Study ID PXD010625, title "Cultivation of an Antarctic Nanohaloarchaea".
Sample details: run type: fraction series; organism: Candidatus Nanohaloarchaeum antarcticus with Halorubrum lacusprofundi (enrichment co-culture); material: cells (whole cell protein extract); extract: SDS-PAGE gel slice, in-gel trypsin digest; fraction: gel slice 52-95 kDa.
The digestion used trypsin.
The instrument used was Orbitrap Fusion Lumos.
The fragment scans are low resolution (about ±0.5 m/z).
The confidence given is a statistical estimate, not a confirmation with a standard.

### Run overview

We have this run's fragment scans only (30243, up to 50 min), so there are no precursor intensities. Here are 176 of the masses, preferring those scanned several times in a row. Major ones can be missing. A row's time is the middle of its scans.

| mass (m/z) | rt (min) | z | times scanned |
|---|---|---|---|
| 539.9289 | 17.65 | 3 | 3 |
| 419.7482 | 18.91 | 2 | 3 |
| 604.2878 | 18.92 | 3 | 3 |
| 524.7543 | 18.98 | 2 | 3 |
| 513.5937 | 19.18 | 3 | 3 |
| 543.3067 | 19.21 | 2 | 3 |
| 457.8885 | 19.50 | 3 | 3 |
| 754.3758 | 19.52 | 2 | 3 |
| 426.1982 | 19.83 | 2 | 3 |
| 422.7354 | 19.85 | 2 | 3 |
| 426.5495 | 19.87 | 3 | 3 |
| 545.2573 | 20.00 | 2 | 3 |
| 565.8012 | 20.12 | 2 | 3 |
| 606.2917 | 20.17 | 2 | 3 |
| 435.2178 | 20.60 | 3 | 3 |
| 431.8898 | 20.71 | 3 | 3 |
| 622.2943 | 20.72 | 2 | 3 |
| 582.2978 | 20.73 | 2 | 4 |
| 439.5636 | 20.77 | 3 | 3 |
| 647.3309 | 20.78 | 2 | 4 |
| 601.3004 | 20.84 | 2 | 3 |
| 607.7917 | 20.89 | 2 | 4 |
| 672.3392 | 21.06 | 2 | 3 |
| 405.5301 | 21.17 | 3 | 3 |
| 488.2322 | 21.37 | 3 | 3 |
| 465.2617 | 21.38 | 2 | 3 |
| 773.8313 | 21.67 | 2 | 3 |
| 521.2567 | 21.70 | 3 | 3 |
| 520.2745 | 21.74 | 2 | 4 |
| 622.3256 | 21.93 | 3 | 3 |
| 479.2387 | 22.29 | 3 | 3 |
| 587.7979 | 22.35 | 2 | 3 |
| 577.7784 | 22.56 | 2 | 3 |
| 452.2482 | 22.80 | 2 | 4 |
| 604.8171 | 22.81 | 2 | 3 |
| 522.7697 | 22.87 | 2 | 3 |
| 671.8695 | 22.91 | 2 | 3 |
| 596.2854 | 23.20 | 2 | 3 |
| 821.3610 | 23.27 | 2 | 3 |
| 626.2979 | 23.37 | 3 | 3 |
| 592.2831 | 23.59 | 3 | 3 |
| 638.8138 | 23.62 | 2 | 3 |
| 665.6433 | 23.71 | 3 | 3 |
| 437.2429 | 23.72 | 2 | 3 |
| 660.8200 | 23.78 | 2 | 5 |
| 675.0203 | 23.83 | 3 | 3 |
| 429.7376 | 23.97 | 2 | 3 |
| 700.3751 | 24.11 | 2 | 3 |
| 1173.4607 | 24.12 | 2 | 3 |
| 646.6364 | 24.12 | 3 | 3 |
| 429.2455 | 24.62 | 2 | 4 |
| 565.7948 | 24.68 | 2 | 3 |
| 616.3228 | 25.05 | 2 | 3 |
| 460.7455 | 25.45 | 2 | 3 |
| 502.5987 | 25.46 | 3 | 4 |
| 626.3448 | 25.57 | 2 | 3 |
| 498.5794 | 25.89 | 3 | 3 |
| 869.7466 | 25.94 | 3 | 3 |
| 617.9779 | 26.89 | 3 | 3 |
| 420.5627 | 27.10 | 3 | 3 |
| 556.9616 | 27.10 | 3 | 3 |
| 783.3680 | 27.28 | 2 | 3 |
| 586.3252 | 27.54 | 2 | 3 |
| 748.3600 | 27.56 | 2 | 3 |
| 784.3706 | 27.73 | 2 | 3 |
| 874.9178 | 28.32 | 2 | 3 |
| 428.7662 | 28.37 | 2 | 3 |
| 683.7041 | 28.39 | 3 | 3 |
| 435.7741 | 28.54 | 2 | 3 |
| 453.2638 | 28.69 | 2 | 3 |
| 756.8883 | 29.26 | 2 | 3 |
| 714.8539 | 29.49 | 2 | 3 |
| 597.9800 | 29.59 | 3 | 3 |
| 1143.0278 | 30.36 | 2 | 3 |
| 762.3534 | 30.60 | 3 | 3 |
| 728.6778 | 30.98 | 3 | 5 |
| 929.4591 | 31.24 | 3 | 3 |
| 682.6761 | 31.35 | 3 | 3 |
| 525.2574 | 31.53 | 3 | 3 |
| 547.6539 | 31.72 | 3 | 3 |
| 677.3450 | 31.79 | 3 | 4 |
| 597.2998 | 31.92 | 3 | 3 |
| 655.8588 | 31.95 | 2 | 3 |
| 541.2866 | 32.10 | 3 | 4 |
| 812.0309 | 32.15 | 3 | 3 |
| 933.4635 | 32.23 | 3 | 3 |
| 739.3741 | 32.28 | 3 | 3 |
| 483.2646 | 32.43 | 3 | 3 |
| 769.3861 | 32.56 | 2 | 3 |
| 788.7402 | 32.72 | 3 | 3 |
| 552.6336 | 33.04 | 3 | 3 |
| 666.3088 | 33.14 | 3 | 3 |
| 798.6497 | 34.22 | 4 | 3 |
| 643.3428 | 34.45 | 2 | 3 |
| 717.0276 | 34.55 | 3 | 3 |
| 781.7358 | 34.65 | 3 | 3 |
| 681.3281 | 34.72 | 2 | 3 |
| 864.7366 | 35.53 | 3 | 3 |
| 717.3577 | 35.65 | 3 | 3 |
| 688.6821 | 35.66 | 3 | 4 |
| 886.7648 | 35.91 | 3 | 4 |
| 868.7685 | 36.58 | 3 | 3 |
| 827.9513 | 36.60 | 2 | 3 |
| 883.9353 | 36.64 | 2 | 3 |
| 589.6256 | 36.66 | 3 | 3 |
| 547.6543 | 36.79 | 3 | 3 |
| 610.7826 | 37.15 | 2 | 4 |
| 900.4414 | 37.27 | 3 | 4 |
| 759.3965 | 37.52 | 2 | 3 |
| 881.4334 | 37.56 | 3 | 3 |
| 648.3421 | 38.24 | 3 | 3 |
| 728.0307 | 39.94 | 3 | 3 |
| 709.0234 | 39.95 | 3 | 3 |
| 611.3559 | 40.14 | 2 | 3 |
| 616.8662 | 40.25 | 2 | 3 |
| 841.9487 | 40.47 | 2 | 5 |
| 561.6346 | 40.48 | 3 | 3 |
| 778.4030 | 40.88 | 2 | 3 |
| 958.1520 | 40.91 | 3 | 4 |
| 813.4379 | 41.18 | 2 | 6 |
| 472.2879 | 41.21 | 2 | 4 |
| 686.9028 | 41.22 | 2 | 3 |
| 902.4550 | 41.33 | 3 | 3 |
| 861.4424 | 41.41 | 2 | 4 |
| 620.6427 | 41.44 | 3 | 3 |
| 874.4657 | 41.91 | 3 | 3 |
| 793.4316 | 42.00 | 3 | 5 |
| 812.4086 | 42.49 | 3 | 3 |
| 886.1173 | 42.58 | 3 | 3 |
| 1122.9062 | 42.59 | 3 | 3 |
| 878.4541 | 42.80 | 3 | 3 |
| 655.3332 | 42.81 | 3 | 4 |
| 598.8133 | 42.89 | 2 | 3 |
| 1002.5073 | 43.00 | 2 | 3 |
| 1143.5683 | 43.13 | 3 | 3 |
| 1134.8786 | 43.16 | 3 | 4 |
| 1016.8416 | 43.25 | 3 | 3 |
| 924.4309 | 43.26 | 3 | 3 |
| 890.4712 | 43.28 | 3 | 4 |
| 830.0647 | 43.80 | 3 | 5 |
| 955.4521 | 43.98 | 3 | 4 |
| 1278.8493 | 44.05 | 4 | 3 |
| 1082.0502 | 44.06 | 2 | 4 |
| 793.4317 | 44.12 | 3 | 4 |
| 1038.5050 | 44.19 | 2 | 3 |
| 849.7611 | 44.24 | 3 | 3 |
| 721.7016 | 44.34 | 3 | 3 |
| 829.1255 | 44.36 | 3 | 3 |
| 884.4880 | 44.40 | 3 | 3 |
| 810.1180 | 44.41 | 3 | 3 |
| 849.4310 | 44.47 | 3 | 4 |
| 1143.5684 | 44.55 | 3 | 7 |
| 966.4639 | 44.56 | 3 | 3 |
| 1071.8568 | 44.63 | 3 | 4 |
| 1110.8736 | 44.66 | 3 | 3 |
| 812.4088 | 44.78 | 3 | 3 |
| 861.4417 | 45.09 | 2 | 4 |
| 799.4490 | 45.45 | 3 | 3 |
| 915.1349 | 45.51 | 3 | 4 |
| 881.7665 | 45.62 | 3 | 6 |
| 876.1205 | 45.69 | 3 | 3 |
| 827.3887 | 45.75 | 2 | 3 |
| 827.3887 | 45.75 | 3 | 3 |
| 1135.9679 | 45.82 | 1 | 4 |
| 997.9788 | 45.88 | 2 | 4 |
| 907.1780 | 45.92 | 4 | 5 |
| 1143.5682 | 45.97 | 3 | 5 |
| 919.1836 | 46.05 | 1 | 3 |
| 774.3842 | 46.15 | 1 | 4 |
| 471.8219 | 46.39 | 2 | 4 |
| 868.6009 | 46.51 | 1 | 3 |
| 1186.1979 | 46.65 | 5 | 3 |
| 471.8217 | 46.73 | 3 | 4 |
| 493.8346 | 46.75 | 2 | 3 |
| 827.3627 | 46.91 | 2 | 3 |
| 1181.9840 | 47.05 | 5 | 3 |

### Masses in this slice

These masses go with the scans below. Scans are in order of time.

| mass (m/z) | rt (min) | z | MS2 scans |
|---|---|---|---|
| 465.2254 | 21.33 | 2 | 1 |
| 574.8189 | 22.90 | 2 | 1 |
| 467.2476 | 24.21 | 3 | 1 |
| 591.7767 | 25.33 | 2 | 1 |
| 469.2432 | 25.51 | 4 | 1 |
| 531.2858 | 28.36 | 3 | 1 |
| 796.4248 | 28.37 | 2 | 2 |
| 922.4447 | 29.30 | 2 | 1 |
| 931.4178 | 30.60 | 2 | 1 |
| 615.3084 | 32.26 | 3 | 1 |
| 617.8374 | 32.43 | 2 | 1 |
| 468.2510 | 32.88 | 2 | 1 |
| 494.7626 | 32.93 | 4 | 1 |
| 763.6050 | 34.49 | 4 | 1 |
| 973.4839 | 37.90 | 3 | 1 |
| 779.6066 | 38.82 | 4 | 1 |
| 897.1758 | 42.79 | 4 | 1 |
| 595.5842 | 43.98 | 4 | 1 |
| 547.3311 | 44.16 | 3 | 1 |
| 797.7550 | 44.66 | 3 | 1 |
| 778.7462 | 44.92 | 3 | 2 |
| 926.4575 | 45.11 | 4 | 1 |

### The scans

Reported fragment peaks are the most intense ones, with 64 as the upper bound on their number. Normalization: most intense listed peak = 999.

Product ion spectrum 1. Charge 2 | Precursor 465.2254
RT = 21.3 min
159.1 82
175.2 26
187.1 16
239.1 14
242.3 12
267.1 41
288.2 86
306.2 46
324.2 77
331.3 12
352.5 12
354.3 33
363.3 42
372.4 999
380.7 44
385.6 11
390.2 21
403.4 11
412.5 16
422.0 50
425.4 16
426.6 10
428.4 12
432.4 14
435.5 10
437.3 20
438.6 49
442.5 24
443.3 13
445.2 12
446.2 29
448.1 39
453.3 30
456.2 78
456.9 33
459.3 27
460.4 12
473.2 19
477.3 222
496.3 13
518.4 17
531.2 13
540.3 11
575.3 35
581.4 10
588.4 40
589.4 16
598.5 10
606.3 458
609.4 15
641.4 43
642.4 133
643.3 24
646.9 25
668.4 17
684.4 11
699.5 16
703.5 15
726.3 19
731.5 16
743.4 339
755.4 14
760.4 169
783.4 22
Labelled peaks: 372.4: y6^2, 606.3: y5, 743.4: y6, 477.3: y4, 159.1: a2, 324.2: b3, 306.2: b3-18, 588.4: y5-18, 453.3: b4, 459.3: y4-18, 175.2: y1, 390.2: y3, 589.4: y5-18 M+1, 460.4: y4-18 M+1
Peptide call: SVHESQSR
Assignment confidence: 99%

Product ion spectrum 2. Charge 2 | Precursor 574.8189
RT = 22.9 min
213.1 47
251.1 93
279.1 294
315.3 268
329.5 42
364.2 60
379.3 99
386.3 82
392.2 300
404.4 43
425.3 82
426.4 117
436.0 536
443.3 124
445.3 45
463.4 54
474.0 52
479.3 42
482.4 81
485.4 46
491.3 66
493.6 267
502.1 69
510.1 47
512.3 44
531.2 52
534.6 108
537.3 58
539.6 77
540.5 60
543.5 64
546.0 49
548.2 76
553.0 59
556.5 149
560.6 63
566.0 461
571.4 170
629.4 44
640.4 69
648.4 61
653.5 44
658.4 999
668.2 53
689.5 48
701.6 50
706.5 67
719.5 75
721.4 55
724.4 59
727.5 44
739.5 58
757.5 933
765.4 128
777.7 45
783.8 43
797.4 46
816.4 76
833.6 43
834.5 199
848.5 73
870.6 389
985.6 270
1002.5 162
Labelled peaks: 658.4: y6, 757.5: y7, 436.0: y8^2, 566.0: parent-18^2, 870.6: y8, 392.2: b3, 279.1: b2, 985.6: y9, 315.3: y3, 493.6: y9^2, 834.5: b7, 571.4: y5, 1002.5: b9, 443.3: y4, 426.4: y4-17, 379.3: y7^2, 251.1: a2, 425.3: y4-18, 816.4: b7-18, 640.4: y6-18, 706.5: b6, 491.3: b4, 364.2: a3, 739.5: y7-18, 463.4: a4, 689.5: b6-17
Peptide call: YDIVSKQPAK
Assignment confidence: 99%

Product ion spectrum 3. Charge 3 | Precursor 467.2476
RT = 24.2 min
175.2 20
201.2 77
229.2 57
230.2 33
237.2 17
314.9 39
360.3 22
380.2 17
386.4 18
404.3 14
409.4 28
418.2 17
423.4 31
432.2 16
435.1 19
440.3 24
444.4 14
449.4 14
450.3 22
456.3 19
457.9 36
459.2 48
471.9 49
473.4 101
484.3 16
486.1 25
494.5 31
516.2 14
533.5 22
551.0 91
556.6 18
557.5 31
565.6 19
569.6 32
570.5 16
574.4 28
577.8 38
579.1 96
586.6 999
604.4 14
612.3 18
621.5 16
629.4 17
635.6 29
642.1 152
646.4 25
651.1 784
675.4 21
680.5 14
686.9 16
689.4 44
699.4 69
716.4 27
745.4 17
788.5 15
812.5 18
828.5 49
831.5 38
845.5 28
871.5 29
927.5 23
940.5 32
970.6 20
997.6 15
Labelled peaks: 586.6: y10^2, 651.1: y11^2, 642.1: y11-18^2, 473.4: y4, 551.0: y9^2, 201.2: a2, 831.5: y7, 494.5: y8^2, 716.4: y6, 927.5: b8, 360.3: y3
Peptide call: VEALRDQDLNAR
Assignment confidence: 99%

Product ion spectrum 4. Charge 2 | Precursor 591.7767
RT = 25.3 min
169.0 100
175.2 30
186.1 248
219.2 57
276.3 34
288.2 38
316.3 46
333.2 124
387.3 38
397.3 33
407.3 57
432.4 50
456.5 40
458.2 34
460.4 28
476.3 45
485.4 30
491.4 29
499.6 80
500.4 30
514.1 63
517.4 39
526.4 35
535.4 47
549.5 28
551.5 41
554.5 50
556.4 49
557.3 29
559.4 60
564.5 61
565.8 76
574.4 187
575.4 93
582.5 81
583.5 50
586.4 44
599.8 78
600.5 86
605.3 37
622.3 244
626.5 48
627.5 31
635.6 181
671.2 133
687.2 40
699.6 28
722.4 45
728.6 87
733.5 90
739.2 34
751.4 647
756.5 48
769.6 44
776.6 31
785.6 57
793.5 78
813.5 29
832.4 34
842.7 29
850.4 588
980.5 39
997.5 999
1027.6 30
Labelled peaks: 997.5: y8, 751.4: y6, 850.4: y7, 186.1: b2, 622.3: y5, 333.2: b3, 169.0: b2-17, 733.5: y6-18, 499.6: y8^2, 407.3: y3, 535.4: y4, 316.3: b3-17, 980.5: y8-17, 605.3: y5-17, 832.4: y7-18, 276.3: y2, 776.6: b7
Peptide call: GQFVESQMEK
Assignment confidence: 99%

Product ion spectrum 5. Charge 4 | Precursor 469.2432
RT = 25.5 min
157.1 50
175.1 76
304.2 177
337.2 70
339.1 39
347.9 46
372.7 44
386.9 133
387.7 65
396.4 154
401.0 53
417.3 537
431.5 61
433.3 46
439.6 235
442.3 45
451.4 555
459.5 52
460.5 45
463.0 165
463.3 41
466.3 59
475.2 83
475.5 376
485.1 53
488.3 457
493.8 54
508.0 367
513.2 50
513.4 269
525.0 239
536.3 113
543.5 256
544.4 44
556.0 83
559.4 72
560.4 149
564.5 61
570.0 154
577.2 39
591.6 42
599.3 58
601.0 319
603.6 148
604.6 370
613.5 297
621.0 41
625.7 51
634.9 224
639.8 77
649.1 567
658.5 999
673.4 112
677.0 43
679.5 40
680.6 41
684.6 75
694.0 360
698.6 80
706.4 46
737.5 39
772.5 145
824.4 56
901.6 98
Labelled peaks: 658.5: b11^2, 451.4: b7^2, 417.3: y3, 488.3: y4, 508.0: b8^2, 694.0: b12^2, 601.0: b10^2, 543.5: b9^2, 439.6: b11^3, 304.2: y2, 463.0: b12^3, 772.5: b6, 386.9: b6^2, 536.3: b4, 673.4: b5, 901.6: b7, 175.1: y1, 559.4: y5, 157.1: y1-18
Peptide call: HRIEHVELADDAAIER
Assignment confidence: 99%

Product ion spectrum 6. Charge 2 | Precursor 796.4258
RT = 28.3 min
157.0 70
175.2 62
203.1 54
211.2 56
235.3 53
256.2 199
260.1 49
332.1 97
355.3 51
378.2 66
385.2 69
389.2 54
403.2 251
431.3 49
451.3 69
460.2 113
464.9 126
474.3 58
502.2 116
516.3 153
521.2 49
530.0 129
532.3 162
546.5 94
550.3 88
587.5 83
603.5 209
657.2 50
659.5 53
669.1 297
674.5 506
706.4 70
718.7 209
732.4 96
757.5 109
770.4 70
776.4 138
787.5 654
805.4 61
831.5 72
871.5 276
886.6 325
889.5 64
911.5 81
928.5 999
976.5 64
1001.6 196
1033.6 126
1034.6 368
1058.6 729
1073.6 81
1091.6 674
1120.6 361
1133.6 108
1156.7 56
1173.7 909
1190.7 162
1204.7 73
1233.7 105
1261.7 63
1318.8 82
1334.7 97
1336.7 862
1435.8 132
Labelled peaks: 1173.7: y11, 1336.7: y12, 1058.6: y10, 674.5: y6, 886.6: y8, 669.1: y12^2, 603.5: y5, 718.7: y13^2, 256.2: b3, 1001.6: y9, 532.3: y4, 516.3: b5-18, 1435.8: y13, 530.0: y10^2, 1133.6: a12, 587.5: y11^2, 1318.8: y12-18, 706.4: b7, 1261.7: a13, 175.2: y1, 805.4: b8, 1156.7: y11-17, 431.3: y3
Peptide call: GVVYDGDVIAATQKR
Assignment confidence: 99%

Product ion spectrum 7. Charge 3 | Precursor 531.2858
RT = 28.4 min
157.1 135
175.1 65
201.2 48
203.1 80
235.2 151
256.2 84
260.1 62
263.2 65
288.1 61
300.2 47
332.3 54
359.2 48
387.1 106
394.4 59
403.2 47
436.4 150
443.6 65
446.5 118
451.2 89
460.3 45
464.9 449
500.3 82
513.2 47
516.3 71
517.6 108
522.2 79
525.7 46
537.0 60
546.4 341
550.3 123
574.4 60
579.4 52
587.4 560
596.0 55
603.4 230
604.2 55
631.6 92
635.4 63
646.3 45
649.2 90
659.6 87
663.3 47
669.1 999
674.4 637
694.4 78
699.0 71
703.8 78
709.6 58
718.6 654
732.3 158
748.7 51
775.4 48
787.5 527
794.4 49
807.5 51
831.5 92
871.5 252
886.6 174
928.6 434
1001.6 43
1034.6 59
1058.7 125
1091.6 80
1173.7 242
Same neutral mass as scan 6, at another charge and at about the same time. The peaks in common include scan 6's y6, y8, y9, y10, y11, y11^2, y12^2 and y13^2.
Labelled peaks: 669.1: y12^2, 718.6: y13^2, 674.4: y6, 587.4: y11^2, 787.5: y7, 1173.7: y11, 603.4: y5, 886.6: y8, 157.1: b2, 1058.7: y10, 446.5: y12^3, 256.2: b3, 516.3: b5-18, 175.1: y1, 403.2: b8^2, 1001.6: y9
Peptide call: GVVYDGDVIAATQKR
Assignment confidence: 99%

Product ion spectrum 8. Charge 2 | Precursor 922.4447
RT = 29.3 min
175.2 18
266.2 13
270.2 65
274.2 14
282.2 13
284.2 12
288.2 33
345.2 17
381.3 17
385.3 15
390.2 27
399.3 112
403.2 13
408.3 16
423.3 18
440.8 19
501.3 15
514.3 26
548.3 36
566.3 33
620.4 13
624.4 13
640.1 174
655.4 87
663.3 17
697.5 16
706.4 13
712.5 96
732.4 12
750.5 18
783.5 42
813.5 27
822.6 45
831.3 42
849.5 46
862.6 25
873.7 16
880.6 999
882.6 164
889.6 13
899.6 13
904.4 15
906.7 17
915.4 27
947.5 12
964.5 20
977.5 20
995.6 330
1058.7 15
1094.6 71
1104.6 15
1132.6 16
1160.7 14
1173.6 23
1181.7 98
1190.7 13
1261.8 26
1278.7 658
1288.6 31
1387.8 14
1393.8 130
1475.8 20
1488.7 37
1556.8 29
Labelled peaks: 880.6: y10, 1278.7: y14, 995.6: y11, 640.1: y14^2, 1393.8: y15, 1181.7: y13, 712.5: y8, 655.4: y7, 1094.6: y12, 270.2: b3-18, 849.5: b8, 783.5: y9, 831.3: b8-18, 548.3: b5-18, 566.3: b5, 288.2: b3, 1556.8: y16, 1261.8: y14-17, 862.6: y10-18, 964.5: b9, 175.2: y1, 345.2: y3, 1132.6: b11, 501.3: y5, 274.2: y2
Peptide call: GTEYDPSVDPAGPGGVAVR
Assignment confidence: 99%

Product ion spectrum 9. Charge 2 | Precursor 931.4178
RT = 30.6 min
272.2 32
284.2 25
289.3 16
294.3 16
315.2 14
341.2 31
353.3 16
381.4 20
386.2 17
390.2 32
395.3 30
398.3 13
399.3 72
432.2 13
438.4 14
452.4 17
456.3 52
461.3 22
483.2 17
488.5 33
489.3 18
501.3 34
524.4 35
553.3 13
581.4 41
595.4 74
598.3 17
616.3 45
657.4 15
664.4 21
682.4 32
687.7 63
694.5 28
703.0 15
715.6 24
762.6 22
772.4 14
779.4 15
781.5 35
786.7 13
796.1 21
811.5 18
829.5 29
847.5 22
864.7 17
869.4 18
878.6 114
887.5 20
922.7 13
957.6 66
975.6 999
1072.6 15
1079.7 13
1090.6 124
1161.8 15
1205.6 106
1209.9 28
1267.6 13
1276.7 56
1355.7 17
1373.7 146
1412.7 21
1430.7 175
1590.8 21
Labelled peaks: 975.6: y9, 1430.7: y14, 1373.7: y13, 1090.6: y10, 878.6: y8, 1205.6: y11, 595.4: y5, 957.6: y9-18, 687.7: y13^2, 1276.7: y12, 781.5: y7, 524.4: y4, 488.5: y9^2, 272.2: b3, 395.3: y3, 694.5: y6, 461.3: a5, 1412.7: y14-18, 1590.8: y15, 796.1: y15^2, 887.5: b9, 294.3: y2, 657.4: b7, 1267.6: b13, 432.2: b4
Peptide call: GDVC[Carbamidomethyl]GPADDPPSVAETFK
Assignment confidence: 99%

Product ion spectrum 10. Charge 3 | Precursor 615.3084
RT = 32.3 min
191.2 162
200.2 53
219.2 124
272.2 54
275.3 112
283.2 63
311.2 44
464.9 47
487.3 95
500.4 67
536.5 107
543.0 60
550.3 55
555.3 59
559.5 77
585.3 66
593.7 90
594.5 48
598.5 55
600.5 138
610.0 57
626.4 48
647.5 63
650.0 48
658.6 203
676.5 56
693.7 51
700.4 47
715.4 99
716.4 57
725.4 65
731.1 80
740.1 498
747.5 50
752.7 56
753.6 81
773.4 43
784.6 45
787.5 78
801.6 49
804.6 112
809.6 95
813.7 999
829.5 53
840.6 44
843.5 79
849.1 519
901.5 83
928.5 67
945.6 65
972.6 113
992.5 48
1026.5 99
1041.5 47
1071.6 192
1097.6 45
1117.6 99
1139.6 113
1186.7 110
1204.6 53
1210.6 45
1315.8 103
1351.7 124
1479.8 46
Labelled peaks: 813.7: y13^2, 849.1: y14^2, 740.1: y12^2, 658.6: y11^2, 1071.6: y9, 191.2: a2, 600.5: y5, 219.2: b2, 972.6: y8, 275.3: y2, 804.6: y13-18^2, 1186.7: y10, 536.5: y9^2, 1315.8: y11, 715.4: y6, 487.3: y4, 593.7: y10^2, 731.1: y12-18^2, 843.5: y7, 716.4: y6 M+1, 773.4: b6
Peptide call: FAFYEDVEKDLPDKK
Assignment confidence: 99%

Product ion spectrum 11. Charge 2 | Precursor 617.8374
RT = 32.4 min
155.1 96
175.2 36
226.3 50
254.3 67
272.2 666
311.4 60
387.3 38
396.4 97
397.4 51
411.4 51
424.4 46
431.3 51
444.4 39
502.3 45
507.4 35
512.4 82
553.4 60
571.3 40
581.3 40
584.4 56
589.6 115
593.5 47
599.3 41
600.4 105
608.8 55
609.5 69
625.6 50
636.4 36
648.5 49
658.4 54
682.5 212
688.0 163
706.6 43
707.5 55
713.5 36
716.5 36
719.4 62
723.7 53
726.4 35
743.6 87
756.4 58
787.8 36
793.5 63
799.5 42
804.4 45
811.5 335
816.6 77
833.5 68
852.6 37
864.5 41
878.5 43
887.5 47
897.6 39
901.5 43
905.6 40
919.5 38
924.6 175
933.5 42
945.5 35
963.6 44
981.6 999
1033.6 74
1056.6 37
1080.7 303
Labelled peaks: 981.6: y9, 811.5: y7, 1080.7: y10, 682.5: y6, 924.6: y8, 589.6: y11^2, 396.4: a5, 155.1: b2, 512.4: y4, 254.3: b3, 793.5: y7-18, 311.4: b4, 553.4: b6, 411.4: y3, 625.6: y5, 226.3: a3, 424.4: b5, 963.6: y9-18, 897.6: a10
Peptide call: GPVGLEGLTTYK
Assignment confidence: 99%

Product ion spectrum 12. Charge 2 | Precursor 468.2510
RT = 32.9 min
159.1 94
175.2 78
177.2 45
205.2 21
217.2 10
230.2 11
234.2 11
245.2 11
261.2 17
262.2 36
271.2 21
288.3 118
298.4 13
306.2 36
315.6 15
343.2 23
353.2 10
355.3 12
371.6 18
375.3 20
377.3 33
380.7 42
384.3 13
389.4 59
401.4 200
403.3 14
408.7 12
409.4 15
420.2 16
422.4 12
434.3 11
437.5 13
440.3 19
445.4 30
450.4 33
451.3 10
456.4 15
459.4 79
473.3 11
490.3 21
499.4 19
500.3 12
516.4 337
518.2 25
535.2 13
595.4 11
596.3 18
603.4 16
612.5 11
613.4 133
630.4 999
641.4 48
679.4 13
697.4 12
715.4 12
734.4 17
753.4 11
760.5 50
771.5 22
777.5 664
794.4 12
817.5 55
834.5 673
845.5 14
Labelled peaks: 630.4: y5, 834.5: y7, 777.5: y6, 516.4: y4, 401.4: y3, 613.4: y5-17, 288.3: y2, 159.1: b2, 459.4: parent-18^2, 175.2: y1, 389.4: y6^2, 817.5: y7-17, 760.5: y6-17, 306.2: b3, 518.2: b5-17, 271.2: y2-17
Peptide call: TGFNDLLR
Assignment confidence: 99%

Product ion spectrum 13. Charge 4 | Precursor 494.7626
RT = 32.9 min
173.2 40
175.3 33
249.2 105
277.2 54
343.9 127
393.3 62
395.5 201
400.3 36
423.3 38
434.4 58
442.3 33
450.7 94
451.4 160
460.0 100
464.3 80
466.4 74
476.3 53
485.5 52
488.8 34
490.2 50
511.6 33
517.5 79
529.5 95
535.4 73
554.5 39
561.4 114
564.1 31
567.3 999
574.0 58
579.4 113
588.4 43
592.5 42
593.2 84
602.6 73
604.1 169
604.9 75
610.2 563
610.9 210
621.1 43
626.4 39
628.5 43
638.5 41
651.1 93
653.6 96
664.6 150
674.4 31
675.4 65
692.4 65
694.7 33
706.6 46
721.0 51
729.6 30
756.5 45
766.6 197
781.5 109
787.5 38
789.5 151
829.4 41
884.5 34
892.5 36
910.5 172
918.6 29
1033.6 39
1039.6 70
Labelled peaks: 567.3: y14^3, 610.2: y15^3, 395.5: y6^2, 451.4: y3, 789.5: y6, 561.4: y4-18 or y14-18^3, 579.4: y4, 249.2: a2, 460.0: y7^2, 529.5: b9^2 or y13^3, 651.1: y11^2, 517.5: y8^2, 602.6: y10^2, 1039.6: b9-18, 692.4: y5, 574.0: y9^2, 277.2: b2, 829.4: b7, 1033.6: y8, 175.3: y1, 918.6: y7
Peptide call: FELREPGLDEPLKFER picked at isotope +1
Assignment confidence: 99%

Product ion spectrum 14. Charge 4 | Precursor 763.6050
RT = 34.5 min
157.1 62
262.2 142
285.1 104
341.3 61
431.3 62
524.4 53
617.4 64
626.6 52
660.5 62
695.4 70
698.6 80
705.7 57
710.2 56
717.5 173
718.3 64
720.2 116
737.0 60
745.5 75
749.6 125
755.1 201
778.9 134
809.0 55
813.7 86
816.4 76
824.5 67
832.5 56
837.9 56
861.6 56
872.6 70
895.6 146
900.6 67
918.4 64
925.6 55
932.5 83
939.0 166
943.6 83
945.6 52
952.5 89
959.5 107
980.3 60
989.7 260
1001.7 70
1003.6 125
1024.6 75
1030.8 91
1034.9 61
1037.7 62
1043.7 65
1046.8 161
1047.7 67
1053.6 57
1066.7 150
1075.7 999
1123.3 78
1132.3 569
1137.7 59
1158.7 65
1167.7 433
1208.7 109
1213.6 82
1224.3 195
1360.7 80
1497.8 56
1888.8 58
Labelled peaks: -
Peptide call: no confident match

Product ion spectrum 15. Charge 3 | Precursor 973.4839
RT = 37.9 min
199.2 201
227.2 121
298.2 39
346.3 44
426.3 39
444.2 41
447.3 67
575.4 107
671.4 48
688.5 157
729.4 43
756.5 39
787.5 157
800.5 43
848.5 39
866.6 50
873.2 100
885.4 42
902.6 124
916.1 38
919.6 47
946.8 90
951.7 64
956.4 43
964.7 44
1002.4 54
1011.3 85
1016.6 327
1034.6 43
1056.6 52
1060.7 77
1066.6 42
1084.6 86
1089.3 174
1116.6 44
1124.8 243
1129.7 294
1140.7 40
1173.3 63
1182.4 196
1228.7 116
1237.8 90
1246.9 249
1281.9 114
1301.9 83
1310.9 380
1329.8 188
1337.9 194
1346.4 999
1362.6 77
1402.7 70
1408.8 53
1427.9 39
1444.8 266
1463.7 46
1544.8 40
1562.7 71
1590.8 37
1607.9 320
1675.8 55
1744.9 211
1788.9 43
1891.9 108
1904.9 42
Labelled peaks: 1346.4: y26^2, 1310.9: y25^2, 1016.6: y10, 1607.9: y15, 1129.7: y11, 1444.8: y14, 1246.9: y23^2, 1124.8: y21^2, 1744.9: y16, 199.2: a2, 1182.4: y22^2, 1329.8: y13, 1089.3: y20^2, 787.5: y8, 688.5: y7, 902.6: y9, 227.2: b2, 1228.7: y12, 1281.9: y24^2, 1891.9: y17, 575.4: y6, 873.2: y16^2, 946.8: y17^2, 1237.8: y23-18^2, 1011.3: y18^2, 1301.9: y25-18^2, 1060.7: y19^2, 1402.7: y27^2, 447.3: y5, 951.7: b18^2, 1173.3: y22-18^2, 671.4: y7-17, 346.3: y4, 1788.9: b17, 885.4: y9-17, 1427.9: y14-17, 298.2: b3, 426.3: b5, 1590.8: y15-17
Peptide call: IIAGAEDAGVEFHYDTVINDVIQTGGGR picked at isotope +1
Assignment confidence: 99%

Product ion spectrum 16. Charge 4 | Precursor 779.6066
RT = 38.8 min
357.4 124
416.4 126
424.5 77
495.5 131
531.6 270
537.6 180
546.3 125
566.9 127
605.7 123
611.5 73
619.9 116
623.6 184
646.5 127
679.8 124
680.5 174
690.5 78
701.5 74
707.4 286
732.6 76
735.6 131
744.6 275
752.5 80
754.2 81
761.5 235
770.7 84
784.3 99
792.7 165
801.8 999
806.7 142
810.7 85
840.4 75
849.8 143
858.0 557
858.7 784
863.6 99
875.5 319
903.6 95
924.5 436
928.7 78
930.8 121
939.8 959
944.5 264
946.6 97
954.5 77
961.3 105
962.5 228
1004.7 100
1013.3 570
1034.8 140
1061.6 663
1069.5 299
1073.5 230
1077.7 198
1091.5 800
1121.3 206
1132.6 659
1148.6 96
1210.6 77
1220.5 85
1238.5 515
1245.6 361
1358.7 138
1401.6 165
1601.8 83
Labelled peaks: 801.8: y13^2, 939.8: y15^2, 1091.5: b10, 1061.6: y8, 1132.6: y9, 1013.3: y16^2, 858.0: y14^2, 1238.5: b11, 924.5: y7, 1245.6: y10, 875.5: b8, 707.4: b6, 744.6: y12^2, 531.6: y8^2 or y4, 944.5: b9-18, 761.5: y6, 1073.5: b10-18, 962.5: b9, 1121.3: y18^2, 1077.7: y17^2, 623.6: y10^2, 1401.6: b12, 1358.7: y11, 646.5: y5, 416.4: y3, 546.3: b10^2, 930.8: y15-18^2, 619.9: b11^2, 1220.5: b11-18, 1601.8: y13, 690.5: b6-17, 1210.6: a11, 701.5: b12^2
Peptide call: NDQHPDPASEFYLNELLAHYDDDLQR
Assignment confidence: 99%

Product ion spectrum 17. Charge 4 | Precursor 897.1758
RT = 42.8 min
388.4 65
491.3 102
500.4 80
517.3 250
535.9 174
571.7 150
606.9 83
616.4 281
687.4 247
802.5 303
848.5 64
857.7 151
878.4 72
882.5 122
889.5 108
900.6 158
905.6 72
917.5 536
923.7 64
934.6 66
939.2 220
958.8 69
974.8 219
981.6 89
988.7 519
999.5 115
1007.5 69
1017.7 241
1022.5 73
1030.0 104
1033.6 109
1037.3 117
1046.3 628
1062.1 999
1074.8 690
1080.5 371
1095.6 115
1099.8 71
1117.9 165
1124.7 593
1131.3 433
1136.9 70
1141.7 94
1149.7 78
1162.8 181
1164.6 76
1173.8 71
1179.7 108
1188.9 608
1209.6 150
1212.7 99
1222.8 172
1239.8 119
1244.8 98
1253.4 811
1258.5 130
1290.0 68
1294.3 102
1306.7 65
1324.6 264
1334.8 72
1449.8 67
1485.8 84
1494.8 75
Labelled peaks: 1253.4: b23^2, 1074.8: b20^2, 1046.3: b19^2, 1188.9: b22^2, 1124.7: b11-17, 917.5: y8, 988.7: b18^2, 1131.3: b21^2, 1080.5: y9, 802.5: y7, 616.4: y5, 1324.6: y11, 517.3: y4, 687.4: y6, 939.2: b17^2, 535.9: b10^2, 1222.8: y21^2, 900.6: b8, 857.7: b16^2, 1209.6: y10, 571.7: b11^2, 1258.5: y22^2, 882.5: b8-18, 1037.3: b19-18^2 or y28-18^3, 1095.6: y29^3, 999.5: b9, 1179.7: b22-18^2, 1212.7: b12, 1141.7: b11, 981.6: b9-18, 606.9: b12^2, 1494.8: y13, 1449.8: b26^2, 1306.7: y11-18, 388.4: y3, 848.5: b16-18^2
Peptide call: EGDRIDITVAAAMVDRYVDGLDEYDDAVENVR picked at isotope +1
Assignment confidence: 99%

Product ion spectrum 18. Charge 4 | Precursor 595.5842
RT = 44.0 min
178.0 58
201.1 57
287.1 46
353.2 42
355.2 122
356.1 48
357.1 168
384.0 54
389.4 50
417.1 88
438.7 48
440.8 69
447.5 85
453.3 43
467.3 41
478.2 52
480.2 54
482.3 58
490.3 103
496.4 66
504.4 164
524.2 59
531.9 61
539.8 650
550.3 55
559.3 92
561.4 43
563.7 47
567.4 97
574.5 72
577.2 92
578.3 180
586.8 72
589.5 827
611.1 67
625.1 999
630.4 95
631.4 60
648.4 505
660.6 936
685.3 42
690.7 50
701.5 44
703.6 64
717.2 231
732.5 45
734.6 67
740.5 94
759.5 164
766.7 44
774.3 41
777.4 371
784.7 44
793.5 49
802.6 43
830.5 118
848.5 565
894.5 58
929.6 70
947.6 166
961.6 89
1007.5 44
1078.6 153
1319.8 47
Labelled peaks: 625.1: b12^2, 660.6: b13^2, 589.5: b11^2, 539.8: b10^2, 848.5: y8, 648.4: y6, 777.4: y7, 717.2: b14^2, 578.3: b17^3, 947.6: y9, 504.4: b9^2, 759.5: y7-18, 1078.6: b10, 830.5: y8-18, 490.3: y4, 630.4: y6-18, 417.1: b12^3, 929.6: y9-18, 734.6: y15-18^2, 894.5: b8, 480.2: b4, 1319.8: b13, 1007.5: b9
Peptide call: ADHRIVMALAVAALVAEGTTTIR
Assignment confidence: 99%

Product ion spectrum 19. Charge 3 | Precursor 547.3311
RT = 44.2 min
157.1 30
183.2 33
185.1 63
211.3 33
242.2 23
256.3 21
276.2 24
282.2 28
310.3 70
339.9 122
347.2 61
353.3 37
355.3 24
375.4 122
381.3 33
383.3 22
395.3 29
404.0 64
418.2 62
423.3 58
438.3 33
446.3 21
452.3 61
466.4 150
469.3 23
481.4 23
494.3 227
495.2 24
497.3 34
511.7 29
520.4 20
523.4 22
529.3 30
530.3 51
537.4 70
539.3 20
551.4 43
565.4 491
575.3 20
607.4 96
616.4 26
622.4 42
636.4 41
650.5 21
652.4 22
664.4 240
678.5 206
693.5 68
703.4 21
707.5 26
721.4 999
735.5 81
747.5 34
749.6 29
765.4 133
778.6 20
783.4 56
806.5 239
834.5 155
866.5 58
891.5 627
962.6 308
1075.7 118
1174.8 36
Labelled peaks: 721.4: y7, 891.5: y9, 565.4: b6, 962.6: y10, 664.4: y6, 806.5: b9, 494.3: y4, 678.5: b7, 834.5: y8, 466.4: b5, 375.4: b8^2, 339.9: b7^2, 1075.7: y11, 607.4: y5, 537.4: a6, 404.0: b9^2, 185.1: b2, 347.2: y3, 353.3: b4, 1174.8: y12, 747.5: b16^2, 157.1: a2, 749.6: b8, 495.2: y4 M+1, 276.2: y2, 446.3: y9^2, 703.4: y7-18, 256.3: b3, 650.5: a7
Peptide call: LAAPIVLAGLGGIFAEK
Assignment confidence: 99%

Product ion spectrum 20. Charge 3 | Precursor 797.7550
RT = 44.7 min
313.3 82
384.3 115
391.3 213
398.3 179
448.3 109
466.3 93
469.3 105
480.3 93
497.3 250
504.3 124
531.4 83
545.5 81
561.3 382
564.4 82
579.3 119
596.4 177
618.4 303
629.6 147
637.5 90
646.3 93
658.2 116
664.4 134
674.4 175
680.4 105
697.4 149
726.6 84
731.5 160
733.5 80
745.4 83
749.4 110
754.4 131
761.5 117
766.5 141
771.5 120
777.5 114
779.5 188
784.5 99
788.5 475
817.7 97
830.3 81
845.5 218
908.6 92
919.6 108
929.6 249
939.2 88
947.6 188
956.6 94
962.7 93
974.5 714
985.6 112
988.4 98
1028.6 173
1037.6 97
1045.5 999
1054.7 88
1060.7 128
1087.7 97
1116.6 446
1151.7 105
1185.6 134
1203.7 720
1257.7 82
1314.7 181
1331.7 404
Labelled peaks: 1045.5: y9, 1203.7: y11, 974.5: y8, 788.5: y7, 1116.6: y10, 1331.7: y12, 561.3: y5, 497.3: b5, 391.3: y3, 947.6: b9, 1314.7: y12-17, 398.3: b4, 596.4: b6, 674.4: y6, 1028.6: y9-17, 697.4: b7, 766.5: b8-18, 1185.6: y11-18, 1060.7: b10, 504.3: y4, 771.5: y7-17, 579.3: b6-17, 469.3: a5, 680.4: b7-17, 784.5: b8, 480.3: b5-17, 1054.7: y19^2
Peptide call: VAINVVTSYLQSAAE[Carbamidomethyl]NLGLSER
Assignment confidence: 70%

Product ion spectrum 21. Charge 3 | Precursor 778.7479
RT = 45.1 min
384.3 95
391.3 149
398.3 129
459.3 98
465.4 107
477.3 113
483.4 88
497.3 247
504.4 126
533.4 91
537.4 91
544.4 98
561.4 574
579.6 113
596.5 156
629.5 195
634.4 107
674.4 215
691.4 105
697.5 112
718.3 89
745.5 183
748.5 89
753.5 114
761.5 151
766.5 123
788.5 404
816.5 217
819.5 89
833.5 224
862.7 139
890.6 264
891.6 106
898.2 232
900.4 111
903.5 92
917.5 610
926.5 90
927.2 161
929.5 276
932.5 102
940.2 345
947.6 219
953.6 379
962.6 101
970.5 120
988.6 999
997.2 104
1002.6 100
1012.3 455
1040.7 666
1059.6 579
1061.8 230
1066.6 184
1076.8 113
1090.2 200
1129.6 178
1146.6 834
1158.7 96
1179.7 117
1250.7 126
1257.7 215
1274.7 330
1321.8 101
Labelled peaks: 988.6: y9, 1146.6: y11, 917.5: y8, 1059.6: y10, 561.4: y5, 788.5: y7, 1274.7: y12, 929.5: b9-18, 497.3: b5, 947.6: b9, 1257.7: y12-17 or b12-18, 674.4: y6, 1129.6: y11-17, 596.5: b6, 391.3: y3, 398.3: b4, 504.4: y4, 970.5: y9-18, 697.5: b7, 459.3: y8^2, 819.5: y15^2
Peptide call: VAINVVTSYLQSAAENLGLSER
Assignment confidence: 99%

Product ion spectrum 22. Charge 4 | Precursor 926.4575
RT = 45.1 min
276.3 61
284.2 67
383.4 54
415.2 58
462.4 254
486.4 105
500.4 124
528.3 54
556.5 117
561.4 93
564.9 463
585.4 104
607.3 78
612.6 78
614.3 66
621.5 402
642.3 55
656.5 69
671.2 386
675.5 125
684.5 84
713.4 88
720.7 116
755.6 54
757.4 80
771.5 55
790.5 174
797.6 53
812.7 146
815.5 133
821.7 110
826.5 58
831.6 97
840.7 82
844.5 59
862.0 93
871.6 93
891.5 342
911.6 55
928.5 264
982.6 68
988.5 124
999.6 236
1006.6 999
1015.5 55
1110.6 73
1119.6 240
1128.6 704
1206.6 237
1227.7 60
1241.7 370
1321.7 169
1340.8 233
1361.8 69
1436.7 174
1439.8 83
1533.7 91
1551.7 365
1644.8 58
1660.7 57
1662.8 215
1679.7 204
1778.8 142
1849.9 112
Labelled peaks: 1006.6: y9, 1128.6: b11, 564.9: b11^2, 621.5: b12^2, 671.2: b13^2, 1241.7: b12, 1551.7: y14, 891.5: y8, 928.5: b9, 462.4: y4, 1119.6: y10, 1206.6: y11, 999.6: b10, 1340.8: b13, 1662.8: y15-17, 1679.7: y15, 790.5: y7, 1436.7: y13, 1321.7: y12, 1778.8: y16, 815.5: b8, 675.5: y6, 988.5: y9-18, 500.4: b10^2, 720.7: b14^2, 1849.9: y17, 821.7: b16^2, 561.4: y5, 862.0: b17-18^2, 1533.7: y14-18, 1439.8: b14, 840.7: y15^2, 1110.6: b11-18, 276.3: y2, 911.6: b9-17
Peptide call: GAENSKDLLAELVVDSVLAVQDDDSIDTDNVSVEK
Assignment confidence: 99%

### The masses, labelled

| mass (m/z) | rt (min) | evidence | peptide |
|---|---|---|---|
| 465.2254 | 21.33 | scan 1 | SVHESQSR |
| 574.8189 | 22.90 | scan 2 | YDIVSKQPAK |
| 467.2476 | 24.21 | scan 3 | VEALRDQDLNAR |
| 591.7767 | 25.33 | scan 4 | GQFVESQMEK |
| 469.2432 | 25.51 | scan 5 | HRIEHVELADDAAIER |
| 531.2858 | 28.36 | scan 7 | GVVYDGDVIAATQKR |
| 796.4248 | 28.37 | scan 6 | GVVYDGDVIAATQKR |
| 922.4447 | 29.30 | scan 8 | GTEYDPSVDPAGPGGVAVR |
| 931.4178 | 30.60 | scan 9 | GDVC[Carbamidomethyl]GPADDPPSVAETFK |
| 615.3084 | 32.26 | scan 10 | FAFYEDVEKDLPDKK |
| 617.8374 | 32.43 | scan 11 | GPVGLEGLTTYK |
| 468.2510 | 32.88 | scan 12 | TGFNDLLR |
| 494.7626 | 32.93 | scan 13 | FELREPGLDEPLKFER picked at isotope +1 |
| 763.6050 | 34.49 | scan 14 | unknown |
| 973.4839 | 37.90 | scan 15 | IIAGAEDAGVEFHYDTVINDVIQTGGGR picked at isotope +1 |
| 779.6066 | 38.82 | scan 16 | NDQHPDPASEFYLNELLAHYDDDLQR |
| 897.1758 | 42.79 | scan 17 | EGDRIDITVAAAMVDRYVDGLDEYDDAVENVR picked at isotope +1 |
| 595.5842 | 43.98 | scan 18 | ADHRIVMALAVAALVAEGTTTIR |
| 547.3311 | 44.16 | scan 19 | LAAPIVLAGLGGIFAEK |
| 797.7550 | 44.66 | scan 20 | VAINVVTSYLQSAAE[Carbamidomethyl]NLGLSER (uncertain) |
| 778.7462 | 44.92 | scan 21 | VAINVVTSYLQSAAENLGLSER |
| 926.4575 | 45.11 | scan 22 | GAENSKDLLAELVVDSVLAVQDDDSIDTDNVSVEK |